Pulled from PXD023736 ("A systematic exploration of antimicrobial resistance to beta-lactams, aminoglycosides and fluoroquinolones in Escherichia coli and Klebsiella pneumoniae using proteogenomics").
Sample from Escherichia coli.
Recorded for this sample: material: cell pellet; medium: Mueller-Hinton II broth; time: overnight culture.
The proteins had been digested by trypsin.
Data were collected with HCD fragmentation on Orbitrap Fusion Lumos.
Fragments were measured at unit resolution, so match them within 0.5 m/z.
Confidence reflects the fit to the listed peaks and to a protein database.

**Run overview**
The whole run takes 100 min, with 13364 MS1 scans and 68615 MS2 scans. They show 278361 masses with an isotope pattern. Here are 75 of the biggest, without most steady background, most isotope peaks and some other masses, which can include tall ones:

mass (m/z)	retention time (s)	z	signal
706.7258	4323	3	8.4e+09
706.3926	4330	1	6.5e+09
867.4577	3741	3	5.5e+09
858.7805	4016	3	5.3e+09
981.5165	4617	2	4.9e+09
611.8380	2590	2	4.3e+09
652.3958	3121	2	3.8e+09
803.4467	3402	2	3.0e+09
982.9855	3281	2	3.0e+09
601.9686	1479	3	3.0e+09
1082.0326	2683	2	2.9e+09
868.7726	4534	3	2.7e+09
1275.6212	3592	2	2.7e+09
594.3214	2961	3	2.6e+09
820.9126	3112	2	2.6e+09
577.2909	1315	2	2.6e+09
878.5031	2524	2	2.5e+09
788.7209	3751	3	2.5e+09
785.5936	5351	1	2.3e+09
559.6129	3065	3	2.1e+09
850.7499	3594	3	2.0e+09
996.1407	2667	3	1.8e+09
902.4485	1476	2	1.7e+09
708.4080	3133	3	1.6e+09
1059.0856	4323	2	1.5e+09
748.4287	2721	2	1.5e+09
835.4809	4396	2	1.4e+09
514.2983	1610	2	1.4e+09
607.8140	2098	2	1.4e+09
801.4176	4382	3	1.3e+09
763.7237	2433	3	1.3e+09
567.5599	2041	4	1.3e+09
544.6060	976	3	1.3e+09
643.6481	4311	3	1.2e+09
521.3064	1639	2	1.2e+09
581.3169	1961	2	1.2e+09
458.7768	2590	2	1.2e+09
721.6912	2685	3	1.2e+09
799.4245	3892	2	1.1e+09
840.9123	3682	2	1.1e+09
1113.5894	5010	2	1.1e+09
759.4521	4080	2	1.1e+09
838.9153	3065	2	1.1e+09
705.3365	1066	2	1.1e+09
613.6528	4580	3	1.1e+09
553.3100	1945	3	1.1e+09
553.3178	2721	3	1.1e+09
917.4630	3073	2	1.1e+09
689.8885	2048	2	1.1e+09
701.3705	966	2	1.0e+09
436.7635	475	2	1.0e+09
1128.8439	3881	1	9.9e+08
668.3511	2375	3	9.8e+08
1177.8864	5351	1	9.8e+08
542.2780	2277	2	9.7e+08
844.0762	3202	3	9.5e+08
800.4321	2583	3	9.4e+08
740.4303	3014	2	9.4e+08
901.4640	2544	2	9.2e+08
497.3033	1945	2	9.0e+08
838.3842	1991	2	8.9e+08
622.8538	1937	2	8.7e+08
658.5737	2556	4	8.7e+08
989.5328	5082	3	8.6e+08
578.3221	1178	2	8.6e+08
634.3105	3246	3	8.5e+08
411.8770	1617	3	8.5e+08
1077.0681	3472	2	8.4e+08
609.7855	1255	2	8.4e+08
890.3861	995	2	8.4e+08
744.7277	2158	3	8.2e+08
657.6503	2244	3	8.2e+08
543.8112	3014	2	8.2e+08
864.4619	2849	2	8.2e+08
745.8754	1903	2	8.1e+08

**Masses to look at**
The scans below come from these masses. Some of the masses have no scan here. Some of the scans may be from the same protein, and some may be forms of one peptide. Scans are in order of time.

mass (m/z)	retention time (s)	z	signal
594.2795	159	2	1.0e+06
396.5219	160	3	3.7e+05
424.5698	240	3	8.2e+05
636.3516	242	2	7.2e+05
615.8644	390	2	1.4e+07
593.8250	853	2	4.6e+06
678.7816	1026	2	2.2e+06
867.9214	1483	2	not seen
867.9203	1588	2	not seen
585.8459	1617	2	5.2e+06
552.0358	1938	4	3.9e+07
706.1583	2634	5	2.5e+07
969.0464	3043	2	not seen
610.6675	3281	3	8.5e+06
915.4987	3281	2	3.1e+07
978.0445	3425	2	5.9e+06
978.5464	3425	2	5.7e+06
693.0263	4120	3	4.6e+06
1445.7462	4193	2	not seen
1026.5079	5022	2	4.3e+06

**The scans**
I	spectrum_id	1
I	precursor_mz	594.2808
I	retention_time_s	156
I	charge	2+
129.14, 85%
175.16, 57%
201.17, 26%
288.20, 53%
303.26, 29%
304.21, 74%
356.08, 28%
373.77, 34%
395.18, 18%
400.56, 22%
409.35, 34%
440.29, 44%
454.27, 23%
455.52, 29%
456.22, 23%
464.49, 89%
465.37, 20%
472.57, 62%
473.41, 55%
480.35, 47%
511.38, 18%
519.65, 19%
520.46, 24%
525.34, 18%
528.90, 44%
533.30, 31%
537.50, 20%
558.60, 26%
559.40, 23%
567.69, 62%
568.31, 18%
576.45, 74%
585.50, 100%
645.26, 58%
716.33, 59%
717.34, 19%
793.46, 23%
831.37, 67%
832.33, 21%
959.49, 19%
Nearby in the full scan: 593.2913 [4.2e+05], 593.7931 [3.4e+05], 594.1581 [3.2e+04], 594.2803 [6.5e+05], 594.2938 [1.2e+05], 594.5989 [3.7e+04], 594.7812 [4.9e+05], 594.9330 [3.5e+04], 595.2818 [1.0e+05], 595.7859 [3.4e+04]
Hits:
1) EVKDAPEDER, probability 99%
From: GTP pyrophosphokinase (relA, P0AG22)
Labelled peaks: 175.16 [y1]; 304.21 [y2]; 645.26 [y5]; 716.33 [y6]; 831.37 [y7]; 959.49 [y8]; 480.35 [y8(2+)]; 454.27 [b4-H2O]; 525.34 [b5-H2O]; 201.17 [a2]; 585.50 [p-H2O(2+)]; 717.34 [y6 13C]; 832.33 [y7 13C]

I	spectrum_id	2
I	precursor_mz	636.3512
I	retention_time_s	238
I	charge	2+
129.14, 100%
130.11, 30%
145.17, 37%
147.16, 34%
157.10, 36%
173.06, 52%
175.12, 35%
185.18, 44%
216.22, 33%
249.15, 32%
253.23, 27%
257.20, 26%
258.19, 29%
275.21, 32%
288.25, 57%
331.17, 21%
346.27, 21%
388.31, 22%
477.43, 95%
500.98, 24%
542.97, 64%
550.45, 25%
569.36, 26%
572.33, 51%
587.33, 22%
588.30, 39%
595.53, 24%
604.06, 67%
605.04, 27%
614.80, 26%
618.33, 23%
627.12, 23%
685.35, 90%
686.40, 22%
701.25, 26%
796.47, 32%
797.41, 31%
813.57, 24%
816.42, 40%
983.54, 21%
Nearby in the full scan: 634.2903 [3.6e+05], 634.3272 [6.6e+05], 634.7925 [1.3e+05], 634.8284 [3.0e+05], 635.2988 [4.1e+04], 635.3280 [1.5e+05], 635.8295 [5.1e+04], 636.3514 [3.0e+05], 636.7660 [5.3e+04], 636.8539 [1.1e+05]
Hits:
1) TAASKQPELAQK, probability 99%
From: Thiamine-binding periplasmic protein (thiB, P31550)
Labelled peaks: 147.16 [y1]; 275.21 [y2]; 346.27 [y3]; 588.30 [y5]; 685.35 [y6]; 550.45 [y10(2+)]; 173.06 [b2]; 331.17 [b4]; 587.33 [b6]; 129.14 [y1-H2O]; 257.20 [y2-H2O]; 258.19 [y2-NH3]; 569.36 [b6-H2O]; 145.17 [a2]; 216.22 [a3]; 813.57 [y7 or b8]; 627.12 [p-H2O(2+)]; 686.40 [y6 13C]

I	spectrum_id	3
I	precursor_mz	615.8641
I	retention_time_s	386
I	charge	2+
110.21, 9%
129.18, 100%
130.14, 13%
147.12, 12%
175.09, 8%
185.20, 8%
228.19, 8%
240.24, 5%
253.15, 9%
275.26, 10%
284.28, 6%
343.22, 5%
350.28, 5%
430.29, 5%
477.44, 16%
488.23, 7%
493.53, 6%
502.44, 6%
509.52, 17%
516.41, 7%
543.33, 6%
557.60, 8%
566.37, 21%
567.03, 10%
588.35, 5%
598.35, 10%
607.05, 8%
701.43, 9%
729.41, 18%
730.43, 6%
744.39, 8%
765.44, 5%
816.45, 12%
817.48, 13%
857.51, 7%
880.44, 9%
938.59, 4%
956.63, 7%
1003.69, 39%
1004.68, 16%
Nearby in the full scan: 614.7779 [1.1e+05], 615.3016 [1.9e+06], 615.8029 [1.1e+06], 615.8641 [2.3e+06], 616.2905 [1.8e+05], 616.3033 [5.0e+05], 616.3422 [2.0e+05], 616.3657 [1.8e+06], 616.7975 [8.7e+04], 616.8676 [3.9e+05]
Hits:
1) QVQAFIGVIAGK, probability 45%
2) RM(ox)ALLELIQK, probability 15%
3) another sequence or form, probability 40%
The fragments do not clearly separate these candidates.
From: Toxic protein SymE (symE, P39394), if the peptide is right
Labelled peaks (first sequence): 147.12 [y1]; 275.26 [y3]; 1003.69 [y10]; 502.44 [y10(2+)]; 228.19 [b2]; 744.39 [b7]; 956.63 [b9]; 129.18 [y1-H2O]; 857.51 [y9-H2O]; 938.59 [b9-H2O]; 607.05 [p-H2O(2+)]; 1004.68 [y10 13C]

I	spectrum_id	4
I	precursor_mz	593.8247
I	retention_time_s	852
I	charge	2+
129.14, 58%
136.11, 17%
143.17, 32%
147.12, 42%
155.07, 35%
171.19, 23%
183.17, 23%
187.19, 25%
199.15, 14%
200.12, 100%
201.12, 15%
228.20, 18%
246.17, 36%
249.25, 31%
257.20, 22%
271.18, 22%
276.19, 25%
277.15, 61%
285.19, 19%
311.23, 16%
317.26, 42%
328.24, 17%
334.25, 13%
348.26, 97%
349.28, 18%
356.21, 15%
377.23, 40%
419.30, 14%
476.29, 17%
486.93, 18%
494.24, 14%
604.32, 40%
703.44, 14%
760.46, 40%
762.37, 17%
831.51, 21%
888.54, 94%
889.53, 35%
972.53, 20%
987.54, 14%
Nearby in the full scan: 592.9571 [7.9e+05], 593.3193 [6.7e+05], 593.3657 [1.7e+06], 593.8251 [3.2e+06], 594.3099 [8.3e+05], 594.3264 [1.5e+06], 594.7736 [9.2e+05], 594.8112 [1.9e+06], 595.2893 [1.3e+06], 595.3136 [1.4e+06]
Hits:
1) GAAVGAGVGAVTEK, probability 99%
From: UPF0757 protein YmgG (ymgG, Q7DFV3)
Labelled peaks: 147.12 [y1]; 276.19 [y2]; 377.23 [y3]; 476.29 [y4]; 604.32 [y6]; 703.44 [y7]; 760.46 [y8]; 831.51 [y9]; 888.54 [y10]; 987.54 [y11]; 494.24 [y11(2+)]; 129.14 [b2]; 200.12 [b3]; 356.21 [b5]; 271.18 [a4]; 328.24 [a5]; 889.53 [y10 13C]

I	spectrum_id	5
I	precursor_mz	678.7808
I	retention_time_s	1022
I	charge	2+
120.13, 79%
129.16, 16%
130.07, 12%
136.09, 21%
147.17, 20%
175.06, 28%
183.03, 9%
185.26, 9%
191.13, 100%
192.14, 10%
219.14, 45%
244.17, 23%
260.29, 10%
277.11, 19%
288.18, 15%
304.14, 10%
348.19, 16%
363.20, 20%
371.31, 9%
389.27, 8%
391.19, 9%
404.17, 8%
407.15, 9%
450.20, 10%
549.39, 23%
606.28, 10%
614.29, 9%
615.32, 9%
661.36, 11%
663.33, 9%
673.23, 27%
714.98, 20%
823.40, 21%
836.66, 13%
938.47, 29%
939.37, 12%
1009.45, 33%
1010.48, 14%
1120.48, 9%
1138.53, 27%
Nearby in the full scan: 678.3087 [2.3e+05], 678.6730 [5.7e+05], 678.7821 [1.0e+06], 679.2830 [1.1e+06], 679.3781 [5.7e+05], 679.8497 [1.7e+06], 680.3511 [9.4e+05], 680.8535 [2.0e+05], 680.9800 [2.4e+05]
Hits:
1) AFEADC(cam)NC(cam)ELK, probability 99%
From: Thiamine-binding periplasmic protein (thiB, P31550)
Labelled peaks: 147.17 [y1]; 260.29 [y2]; 389.27 [y3]; 549.39 [y4]; 663.33 [y5]; 823.40 [y6]; 938.47 [y7]; 1009.45 [y8]; 1138.53 [y9]; 219.14 [b2]; 348.19 [b3]; 129.16 [y1-H2O]; 371.31 [y3-H2O]; 1120.48 [y9-H2O]; 191.13 [a2]; 391.19 [a4]; 120.13 [imm F]; 939.37 [y7 13C]; 1010.48 [y8 13C]

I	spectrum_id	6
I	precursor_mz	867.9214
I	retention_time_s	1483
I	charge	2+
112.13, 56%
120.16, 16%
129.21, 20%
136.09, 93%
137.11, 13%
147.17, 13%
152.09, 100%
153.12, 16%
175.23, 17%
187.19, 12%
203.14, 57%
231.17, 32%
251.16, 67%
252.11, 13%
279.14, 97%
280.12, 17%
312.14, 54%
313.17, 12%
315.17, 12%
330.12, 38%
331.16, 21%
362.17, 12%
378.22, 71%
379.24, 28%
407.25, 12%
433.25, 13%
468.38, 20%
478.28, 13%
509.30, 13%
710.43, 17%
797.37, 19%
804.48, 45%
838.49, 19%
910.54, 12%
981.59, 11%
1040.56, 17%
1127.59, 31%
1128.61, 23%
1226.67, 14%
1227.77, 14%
Hits:
1) FMVMVSSN(deam)GGQQHIAK, probability 95%
From: Tol-Pal system protein TolB (tolB, P0A857)
Labelled peaks: 147.17 [y1]; 468.38 [y4]; 838.49 [y8]; 1040.56 [y10]; 1127.59 [y11]; 1226.67 [y12]; 279.14 [b2]; 378.22 [b3]; 509.30 [b4]; 129.21 [y1-H2O]; 251.16 [a2]; 1128.61 [y11 13C]

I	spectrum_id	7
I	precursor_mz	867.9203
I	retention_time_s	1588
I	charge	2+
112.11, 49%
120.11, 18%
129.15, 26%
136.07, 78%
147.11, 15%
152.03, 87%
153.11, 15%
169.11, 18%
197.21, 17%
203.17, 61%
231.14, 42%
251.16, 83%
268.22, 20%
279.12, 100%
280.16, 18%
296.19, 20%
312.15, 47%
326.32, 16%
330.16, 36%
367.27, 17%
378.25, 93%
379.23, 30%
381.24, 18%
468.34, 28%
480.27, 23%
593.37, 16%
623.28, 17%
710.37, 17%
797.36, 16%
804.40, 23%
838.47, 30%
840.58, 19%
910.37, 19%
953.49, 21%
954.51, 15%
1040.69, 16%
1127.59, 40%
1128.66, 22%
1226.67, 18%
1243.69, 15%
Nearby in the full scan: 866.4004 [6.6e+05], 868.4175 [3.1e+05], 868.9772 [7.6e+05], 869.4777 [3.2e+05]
The same precursor as scan 6, but 2 min later. Shared peaks include that scan's b2, b3, y1, y4, y8, y10, y11 and y12.
Hits:
1) FMVMVSSN(deam)GGQQHIAK, probability 98%
From: Tol-Pal system protein TolB (tolB, P0A857)
Labelled peaks: 147.11 [y1]; 468.34 [y4]; 838.47 [y8]; 953.49 [y9]; 1040.69 [y10]; 1127.59 [y11]; 1226.67 [y12]; 279.12 [b2]; 378.25 [b3]; 129.15 [y1-H2O]; 251.16 [a2]; 379.23 [b3 13C]; 1128.66 [y11 13C]

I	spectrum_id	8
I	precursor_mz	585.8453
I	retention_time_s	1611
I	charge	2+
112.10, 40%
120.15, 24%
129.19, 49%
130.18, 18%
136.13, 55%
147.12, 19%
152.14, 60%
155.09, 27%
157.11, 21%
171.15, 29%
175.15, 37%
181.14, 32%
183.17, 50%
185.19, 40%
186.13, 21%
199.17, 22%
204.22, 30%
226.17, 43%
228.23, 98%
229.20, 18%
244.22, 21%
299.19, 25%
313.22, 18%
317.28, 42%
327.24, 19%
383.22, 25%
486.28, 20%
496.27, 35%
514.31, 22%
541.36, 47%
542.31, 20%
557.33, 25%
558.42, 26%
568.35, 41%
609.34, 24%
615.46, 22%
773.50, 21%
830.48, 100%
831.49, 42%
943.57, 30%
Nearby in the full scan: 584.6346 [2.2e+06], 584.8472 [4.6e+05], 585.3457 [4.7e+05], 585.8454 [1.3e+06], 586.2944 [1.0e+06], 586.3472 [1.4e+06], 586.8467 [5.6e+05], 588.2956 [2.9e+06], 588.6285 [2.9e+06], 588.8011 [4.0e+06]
Hits:
1) GAVIGGTGGAILGK, probability 99%
From: UPF0757 protein YmgG (ymgG, Q7DFV3)
Labelled peaks: 147.12 [y1]; 204.22 [y2]; 317.28 [y3]; 558.42 [y6]; 615.46 [y7]; 773.50 [y9]; 830.48 [y10]; 943.57 [y11]; 557.33 [y13(2+)]; 228.23 [b3]; 299.19 [y3-H2O]; 541.36 [y6-NH3]; 313.22 [a4]; 129.19 [b2 or y1-H2O]; 542.31 [y6-NH3 13C]; 831.49 [y10 13C]

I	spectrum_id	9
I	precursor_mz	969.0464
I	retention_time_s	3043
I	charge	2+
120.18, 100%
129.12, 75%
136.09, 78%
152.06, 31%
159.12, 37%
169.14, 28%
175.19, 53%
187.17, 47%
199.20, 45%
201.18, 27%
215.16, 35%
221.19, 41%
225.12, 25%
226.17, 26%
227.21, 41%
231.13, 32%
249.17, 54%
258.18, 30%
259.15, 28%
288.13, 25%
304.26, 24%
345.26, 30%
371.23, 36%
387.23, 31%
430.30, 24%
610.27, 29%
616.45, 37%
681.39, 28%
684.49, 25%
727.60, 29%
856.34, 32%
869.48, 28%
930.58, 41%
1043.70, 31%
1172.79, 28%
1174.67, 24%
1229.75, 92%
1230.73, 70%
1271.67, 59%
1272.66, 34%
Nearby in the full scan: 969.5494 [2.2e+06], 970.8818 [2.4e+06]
Hits:
1) IISGISHGEISQVLNTLR, probability 99%
From: Mannosyl-3-phosphoglycerate phosphatase (yedP, Q8XB99)
Labelled peaks: 175.19 [y1]; 288.13 [y2]; 616.45 [y5]; 930.58 [y8]; 1043.70 [y9]; 1172.79 [y10]; 1229.75 [y11]; 727.60 [y13(2+)]; 856.34 [y16(2+)]; 227.21 [b2]; 371.23 [b4]; 199.20 [a2]; 1230.73 [y11 13C]

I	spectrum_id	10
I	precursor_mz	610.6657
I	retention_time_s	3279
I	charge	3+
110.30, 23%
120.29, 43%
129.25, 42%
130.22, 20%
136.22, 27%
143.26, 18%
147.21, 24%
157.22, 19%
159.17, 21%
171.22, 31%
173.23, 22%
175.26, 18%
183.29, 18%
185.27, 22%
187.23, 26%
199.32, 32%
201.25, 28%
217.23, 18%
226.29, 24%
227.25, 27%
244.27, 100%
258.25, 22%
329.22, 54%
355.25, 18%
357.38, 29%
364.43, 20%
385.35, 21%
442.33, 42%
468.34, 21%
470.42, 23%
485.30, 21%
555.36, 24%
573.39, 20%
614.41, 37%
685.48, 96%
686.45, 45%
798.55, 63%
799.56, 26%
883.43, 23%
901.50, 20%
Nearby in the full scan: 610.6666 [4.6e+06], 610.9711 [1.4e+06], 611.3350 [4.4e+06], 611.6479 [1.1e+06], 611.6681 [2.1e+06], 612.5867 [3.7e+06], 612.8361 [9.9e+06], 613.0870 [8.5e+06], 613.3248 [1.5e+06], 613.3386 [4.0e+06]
Hits:
1) LGVDTSTASSLLAEQLPK, probability 99%
From: Uncharacterized protein YidB (yidB, P09996)
Labelled peaks: 147.21 [y1]; 244.27 [y2]; 357.38 [y3]; 485.30 [y4]; 614.41 [y5]; 685.48 [y6]; 798.55 [y7]; 171.22 [b2]; 385.35 [b4]; 573.39 [b6]; 129.25 [y1-H2O]; 226.29 [y2-H2O]; 227.25 [y2-NH3]; 555.36 [b6-H2O]; 901.50 [b10-H2O]; 143.26 [a2]; 468.34 [b5-H2O or y4-NH3]; 686.45 [y6 13C]; 799.56 [y7 13C]

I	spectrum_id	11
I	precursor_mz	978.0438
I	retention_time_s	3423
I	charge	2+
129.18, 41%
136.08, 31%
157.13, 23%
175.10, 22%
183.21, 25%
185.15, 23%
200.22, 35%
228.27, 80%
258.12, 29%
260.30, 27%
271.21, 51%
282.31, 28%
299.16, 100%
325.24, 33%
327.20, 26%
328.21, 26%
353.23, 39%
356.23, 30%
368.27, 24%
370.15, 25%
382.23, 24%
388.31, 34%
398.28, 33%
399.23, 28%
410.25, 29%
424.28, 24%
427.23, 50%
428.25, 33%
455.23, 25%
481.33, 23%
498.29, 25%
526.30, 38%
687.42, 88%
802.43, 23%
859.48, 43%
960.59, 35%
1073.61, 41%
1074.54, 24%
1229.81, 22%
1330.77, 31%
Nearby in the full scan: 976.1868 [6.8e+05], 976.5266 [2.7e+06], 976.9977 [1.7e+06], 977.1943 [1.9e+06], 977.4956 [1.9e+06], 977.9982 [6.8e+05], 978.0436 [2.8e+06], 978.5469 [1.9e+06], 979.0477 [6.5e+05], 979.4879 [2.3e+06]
Hits:
1) VGAAVGAVTGVLTGN(deam)GLEGAIK, probability 98%
From: UPF0757 protein YmgG (ymgG, Q7DFV3)
Labelled peaks: 260.30 [y2]; 388.31 [y4]; 687.42 [y7]; 802.43 [y8]; 859.48 [y9]; 960.59 [y10]; 1073.61 [y11]; 1229.81 [y13]; 1330.77 [y14]; 157.13 [b2]; 228.27 [b3]; 299.16 [b4]; 398.28 [b5]; 455.23 [b6]; 526.30 [b7]; 129.18 [a2]; 200.22 [a3]; 271.21 [a4]; 498.29 [a7]; 370.15 [a5 or y4-H2O]; 1074.54 [y11 13C]

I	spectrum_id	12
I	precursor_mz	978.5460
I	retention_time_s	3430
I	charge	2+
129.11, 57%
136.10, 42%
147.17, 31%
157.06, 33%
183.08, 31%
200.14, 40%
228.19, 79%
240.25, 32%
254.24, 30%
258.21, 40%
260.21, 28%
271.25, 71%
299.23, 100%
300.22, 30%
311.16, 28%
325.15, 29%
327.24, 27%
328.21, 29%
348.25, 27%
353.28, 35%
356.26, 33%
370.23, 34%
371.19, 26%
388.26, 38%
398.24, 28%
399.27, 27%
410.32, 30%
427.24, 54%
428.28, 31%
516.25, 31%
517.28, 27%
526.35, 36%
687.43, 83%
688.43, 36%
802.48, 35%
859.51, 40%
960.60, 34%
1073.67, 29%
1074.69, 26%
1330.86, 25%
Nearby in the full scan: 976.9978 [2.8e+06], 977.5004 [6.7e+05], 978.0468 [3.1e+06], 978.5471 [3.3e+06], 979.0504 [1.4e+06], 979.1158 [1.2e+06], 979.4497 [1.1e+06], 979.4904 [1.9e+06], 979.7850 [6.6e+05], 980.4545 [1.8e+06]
Hits:
1) VGAAVGAVTGVLTGN(deam)GLEGAIK selected as M+1, probability 90%
From: UPF0757 protein YmgG (ymgG, Q7DFV3)
Labelled peaks: 147.17 [y1]; 260.21 [y2]; 388.26 [y4]; 687.43 [y7]; 802.48 [y8]; 859.51 [y9]; 960.60 [y10]; 1073.67 [y11]; 1330.86 [y14]; 157.06 [b2]; 228.19 [b3]; 299.23 [b4]; 398.24 [b5]; 526.35 [b7]; 129.11 [a2]; 200.14 [a3]; 271.25 [a4]; 370.23 [y4-H2O or a5]; 688.43 [y7 13C]

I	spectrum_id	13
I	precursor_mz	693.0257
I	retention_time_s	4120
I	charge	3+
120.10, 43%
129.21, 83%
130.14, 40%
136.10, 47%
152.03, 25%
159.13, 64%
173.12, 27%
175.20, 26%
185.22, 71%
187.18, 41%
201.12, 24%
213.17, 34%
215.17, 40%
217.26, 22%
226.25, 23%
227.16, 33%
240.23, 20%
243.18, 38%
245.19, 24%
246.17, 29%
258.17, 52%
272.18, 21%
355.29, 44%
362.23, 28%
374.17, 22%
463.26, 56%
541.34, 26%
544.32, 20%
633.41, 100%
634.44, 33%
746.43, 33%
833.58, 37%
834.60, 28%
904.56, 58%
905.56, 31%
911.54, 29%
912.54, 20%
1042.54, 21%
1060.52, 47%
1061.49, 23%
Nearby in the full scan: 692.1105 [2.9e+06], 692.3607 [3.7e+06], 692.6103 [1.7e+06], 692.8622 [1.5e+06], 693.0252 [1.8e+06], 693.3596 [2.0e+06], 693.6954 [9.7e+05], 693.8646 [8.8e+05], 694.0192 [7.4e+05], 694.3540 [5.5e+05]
Hits:
1) AGEFDPEKWIASLGITSQK, probability 99%
From: GTP pyrophosphokinase (relA, P0AG22)
Labelled peaks: 362.23 [y3]; 463.26 [y4]; 633.41 [y6]; 833.58 [y8]; 904.56 [y9]; 258.17 [b3]; 1060.52 [b9]; 240.23 [b3-H2O]; 1042.54 [b9-H2O]; 129.21 [b2 or y1-H2O]; 746.43 [y7 or b7]; 120.10 [imm F]; 159.13 [imm W]; 634.44 [y6 13C]; 905.56 [y9 13C]; 1061.49 [b9 13C]

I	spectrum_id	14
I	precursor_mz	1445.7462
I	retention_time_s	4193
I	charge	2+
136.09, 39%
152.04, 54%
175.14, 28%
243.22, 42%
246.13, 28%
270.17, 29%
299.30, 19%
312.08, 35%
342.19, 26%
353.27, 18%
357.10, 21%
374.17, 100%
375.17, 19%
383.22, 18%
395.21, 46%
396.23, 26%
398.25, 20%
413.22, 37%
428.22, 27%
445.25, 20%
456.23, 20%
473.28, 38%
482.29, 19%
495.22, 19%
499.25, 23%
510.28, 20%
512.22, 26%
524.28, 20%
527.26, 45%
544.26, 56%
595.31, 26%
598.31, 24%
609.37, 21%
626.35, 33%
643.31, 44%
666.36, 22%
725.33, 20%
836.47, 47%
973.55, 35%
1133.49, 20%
Hits:
1) MNQVAVVIGGGQTLGAFLC(cam)HGLAAEGYR selected as M+1, probability 90%
From: Sorbitol-6-phosphate 2-dehydrogenase (srlD, P05707)
Labelled peaks: 175.14 [y1]; 395.21 [y3]; 524.28 [y4]; 595.31 [y5]; 666.36 [y6]; 836.47 [y8]; 973.55 [y9]; 1133.49 [y10]; 246.13 [b2]; 374.17 [b3]; 473.28 [b4]; 544.26 [b5]; 643.31 [b6]; 357.10 [b3-NH3]; 456.23 [b4-NH3]; 527.26 [b5-NH3]; 626.35 [b6-NH3]; 725.33 [b7-NH3]; 445.25 [a4]; 136.09 [imm Y]; 375.17 [b3 13C]

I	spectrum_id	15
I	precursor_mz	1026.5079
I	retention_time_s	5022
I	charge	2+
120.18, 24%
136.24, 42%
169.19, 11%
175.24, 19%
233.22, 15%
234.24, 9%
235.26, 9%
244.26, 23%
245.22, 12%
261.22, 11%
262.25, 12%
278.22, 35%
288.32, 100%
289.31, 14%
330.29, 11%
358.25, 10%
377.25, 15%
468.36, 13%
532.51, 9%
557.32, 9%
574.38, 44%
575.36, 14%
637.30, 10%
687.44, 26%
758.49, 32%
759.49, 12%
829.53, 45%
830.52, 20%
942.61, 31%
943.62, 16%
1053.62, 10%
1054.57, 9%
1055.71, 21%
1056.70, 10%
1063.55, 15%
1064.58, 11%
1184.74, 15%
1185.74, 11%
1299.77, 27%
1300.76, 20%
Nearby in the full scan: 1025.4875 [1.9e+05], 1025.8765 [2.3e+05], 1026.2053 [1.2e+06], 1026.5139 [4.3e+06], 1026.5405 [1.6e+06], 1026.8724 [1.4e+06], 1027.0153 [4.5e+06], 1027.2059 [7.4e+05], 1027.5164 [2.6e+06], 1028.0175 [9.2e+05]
Hits:
1) YNFNDVDELLAAIGGGDIR, probability 99%
From: GTP pyrophosphokinase (relA, P0AG22)
Labelled peaks: 175.24 [y1]; 288.32 [y2]; 574.38 [y6]; 687.44 [y7]; 758.49 [y8]; 829.53 [y9]; 942.61 [y10]; 1055.71 [y11]; 1184.74 [y12]; 1299.77 [y13]; 278.22 [b2]; 557.32 [y6-NH3]; 261.22 [b2-NH3]; 637.30 [b5-NH3]; 120.18 [imm F]; 575.36 [y6 13C]; 759.49 [y8 13C]; 830.52 [y9 13C]; 943.62 [y10 13C]; 1056.70 [y11 13C]; 1185.74 [y12 13C]; 1300.76 [y13 13C]

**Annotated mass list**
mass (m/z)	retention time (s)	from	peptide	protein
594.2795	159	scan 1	EVKDAPEDER	relA
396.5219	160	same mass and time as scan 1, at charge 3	EVKDAPEDER	relA
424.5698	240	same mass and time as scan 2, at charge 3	TAASKQPELAQK	thiB
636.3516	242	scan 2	TAASKQPELAQK	thiB
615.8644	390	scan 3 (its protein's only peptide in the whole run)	QVQAFIGVIAGK (only a guess)	symE, if the peptide is right (rests on one peptide)
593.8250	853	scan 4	GAAVGAGVGAVTEK	ymgG
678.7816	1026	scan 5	AFEADC(cam)NC(cam)ELK	thiB
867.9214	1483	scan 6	FMVMVSSN(deam)GGQQHIAK	tolB
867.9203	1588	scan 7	FMVMVSSN(deam)GGQQHIAK	tolB
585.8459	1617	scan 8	GAVIGGTGGAILGK	ymgG
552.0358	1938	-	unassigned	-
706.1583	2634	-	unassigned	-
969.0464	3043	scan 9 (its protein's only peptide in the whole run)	IISGISHGEISQVLNTLR	yedP (rests on one peptide)
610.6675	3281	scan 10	LGVDTSTASSLLAEQLPK	yidB
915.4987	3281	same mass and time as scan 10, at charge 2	LGVDTSTASSLLAEQLPK	yidB
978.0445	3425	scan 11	VGAAVGAVTGVLTGN(deam)GLEGAIK	ymgG
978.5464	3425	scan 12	VGAAVGAVTGVLTGN(deam)GLEGAIK selected as M+1	ymgG
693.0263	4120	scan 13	AGEFDPEKWIASLGITSQK	relA
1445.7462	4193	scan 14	MNQVAVVIGGGQTLGAFLC(cam)HGLAAEGYR selected as M+1	srlD
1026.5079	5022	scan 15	YNFNDVDELLAAIGGGDIR	relA

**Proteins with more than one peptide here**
- Scans 1, 13 and 15: 3 peptides of GTP pyrophosphokinase (relA, P0AG22). These scans cover residues 12-30, 162-171 and 534-552 of its 744 residues.
- Scans 2 and 5: 2 peptides of Thiamine-binding periplasmic protein (thiB, P31550). These scans cover residues 43-53 and 250-261 of its 327 residues.
- Scans 4, 8, 11 and 12: 3 peptides of UPF0757 protein YmgG (ymgG, Q7DFV3). These scans cover residues 51-64 and 77-112 of its 114 residues.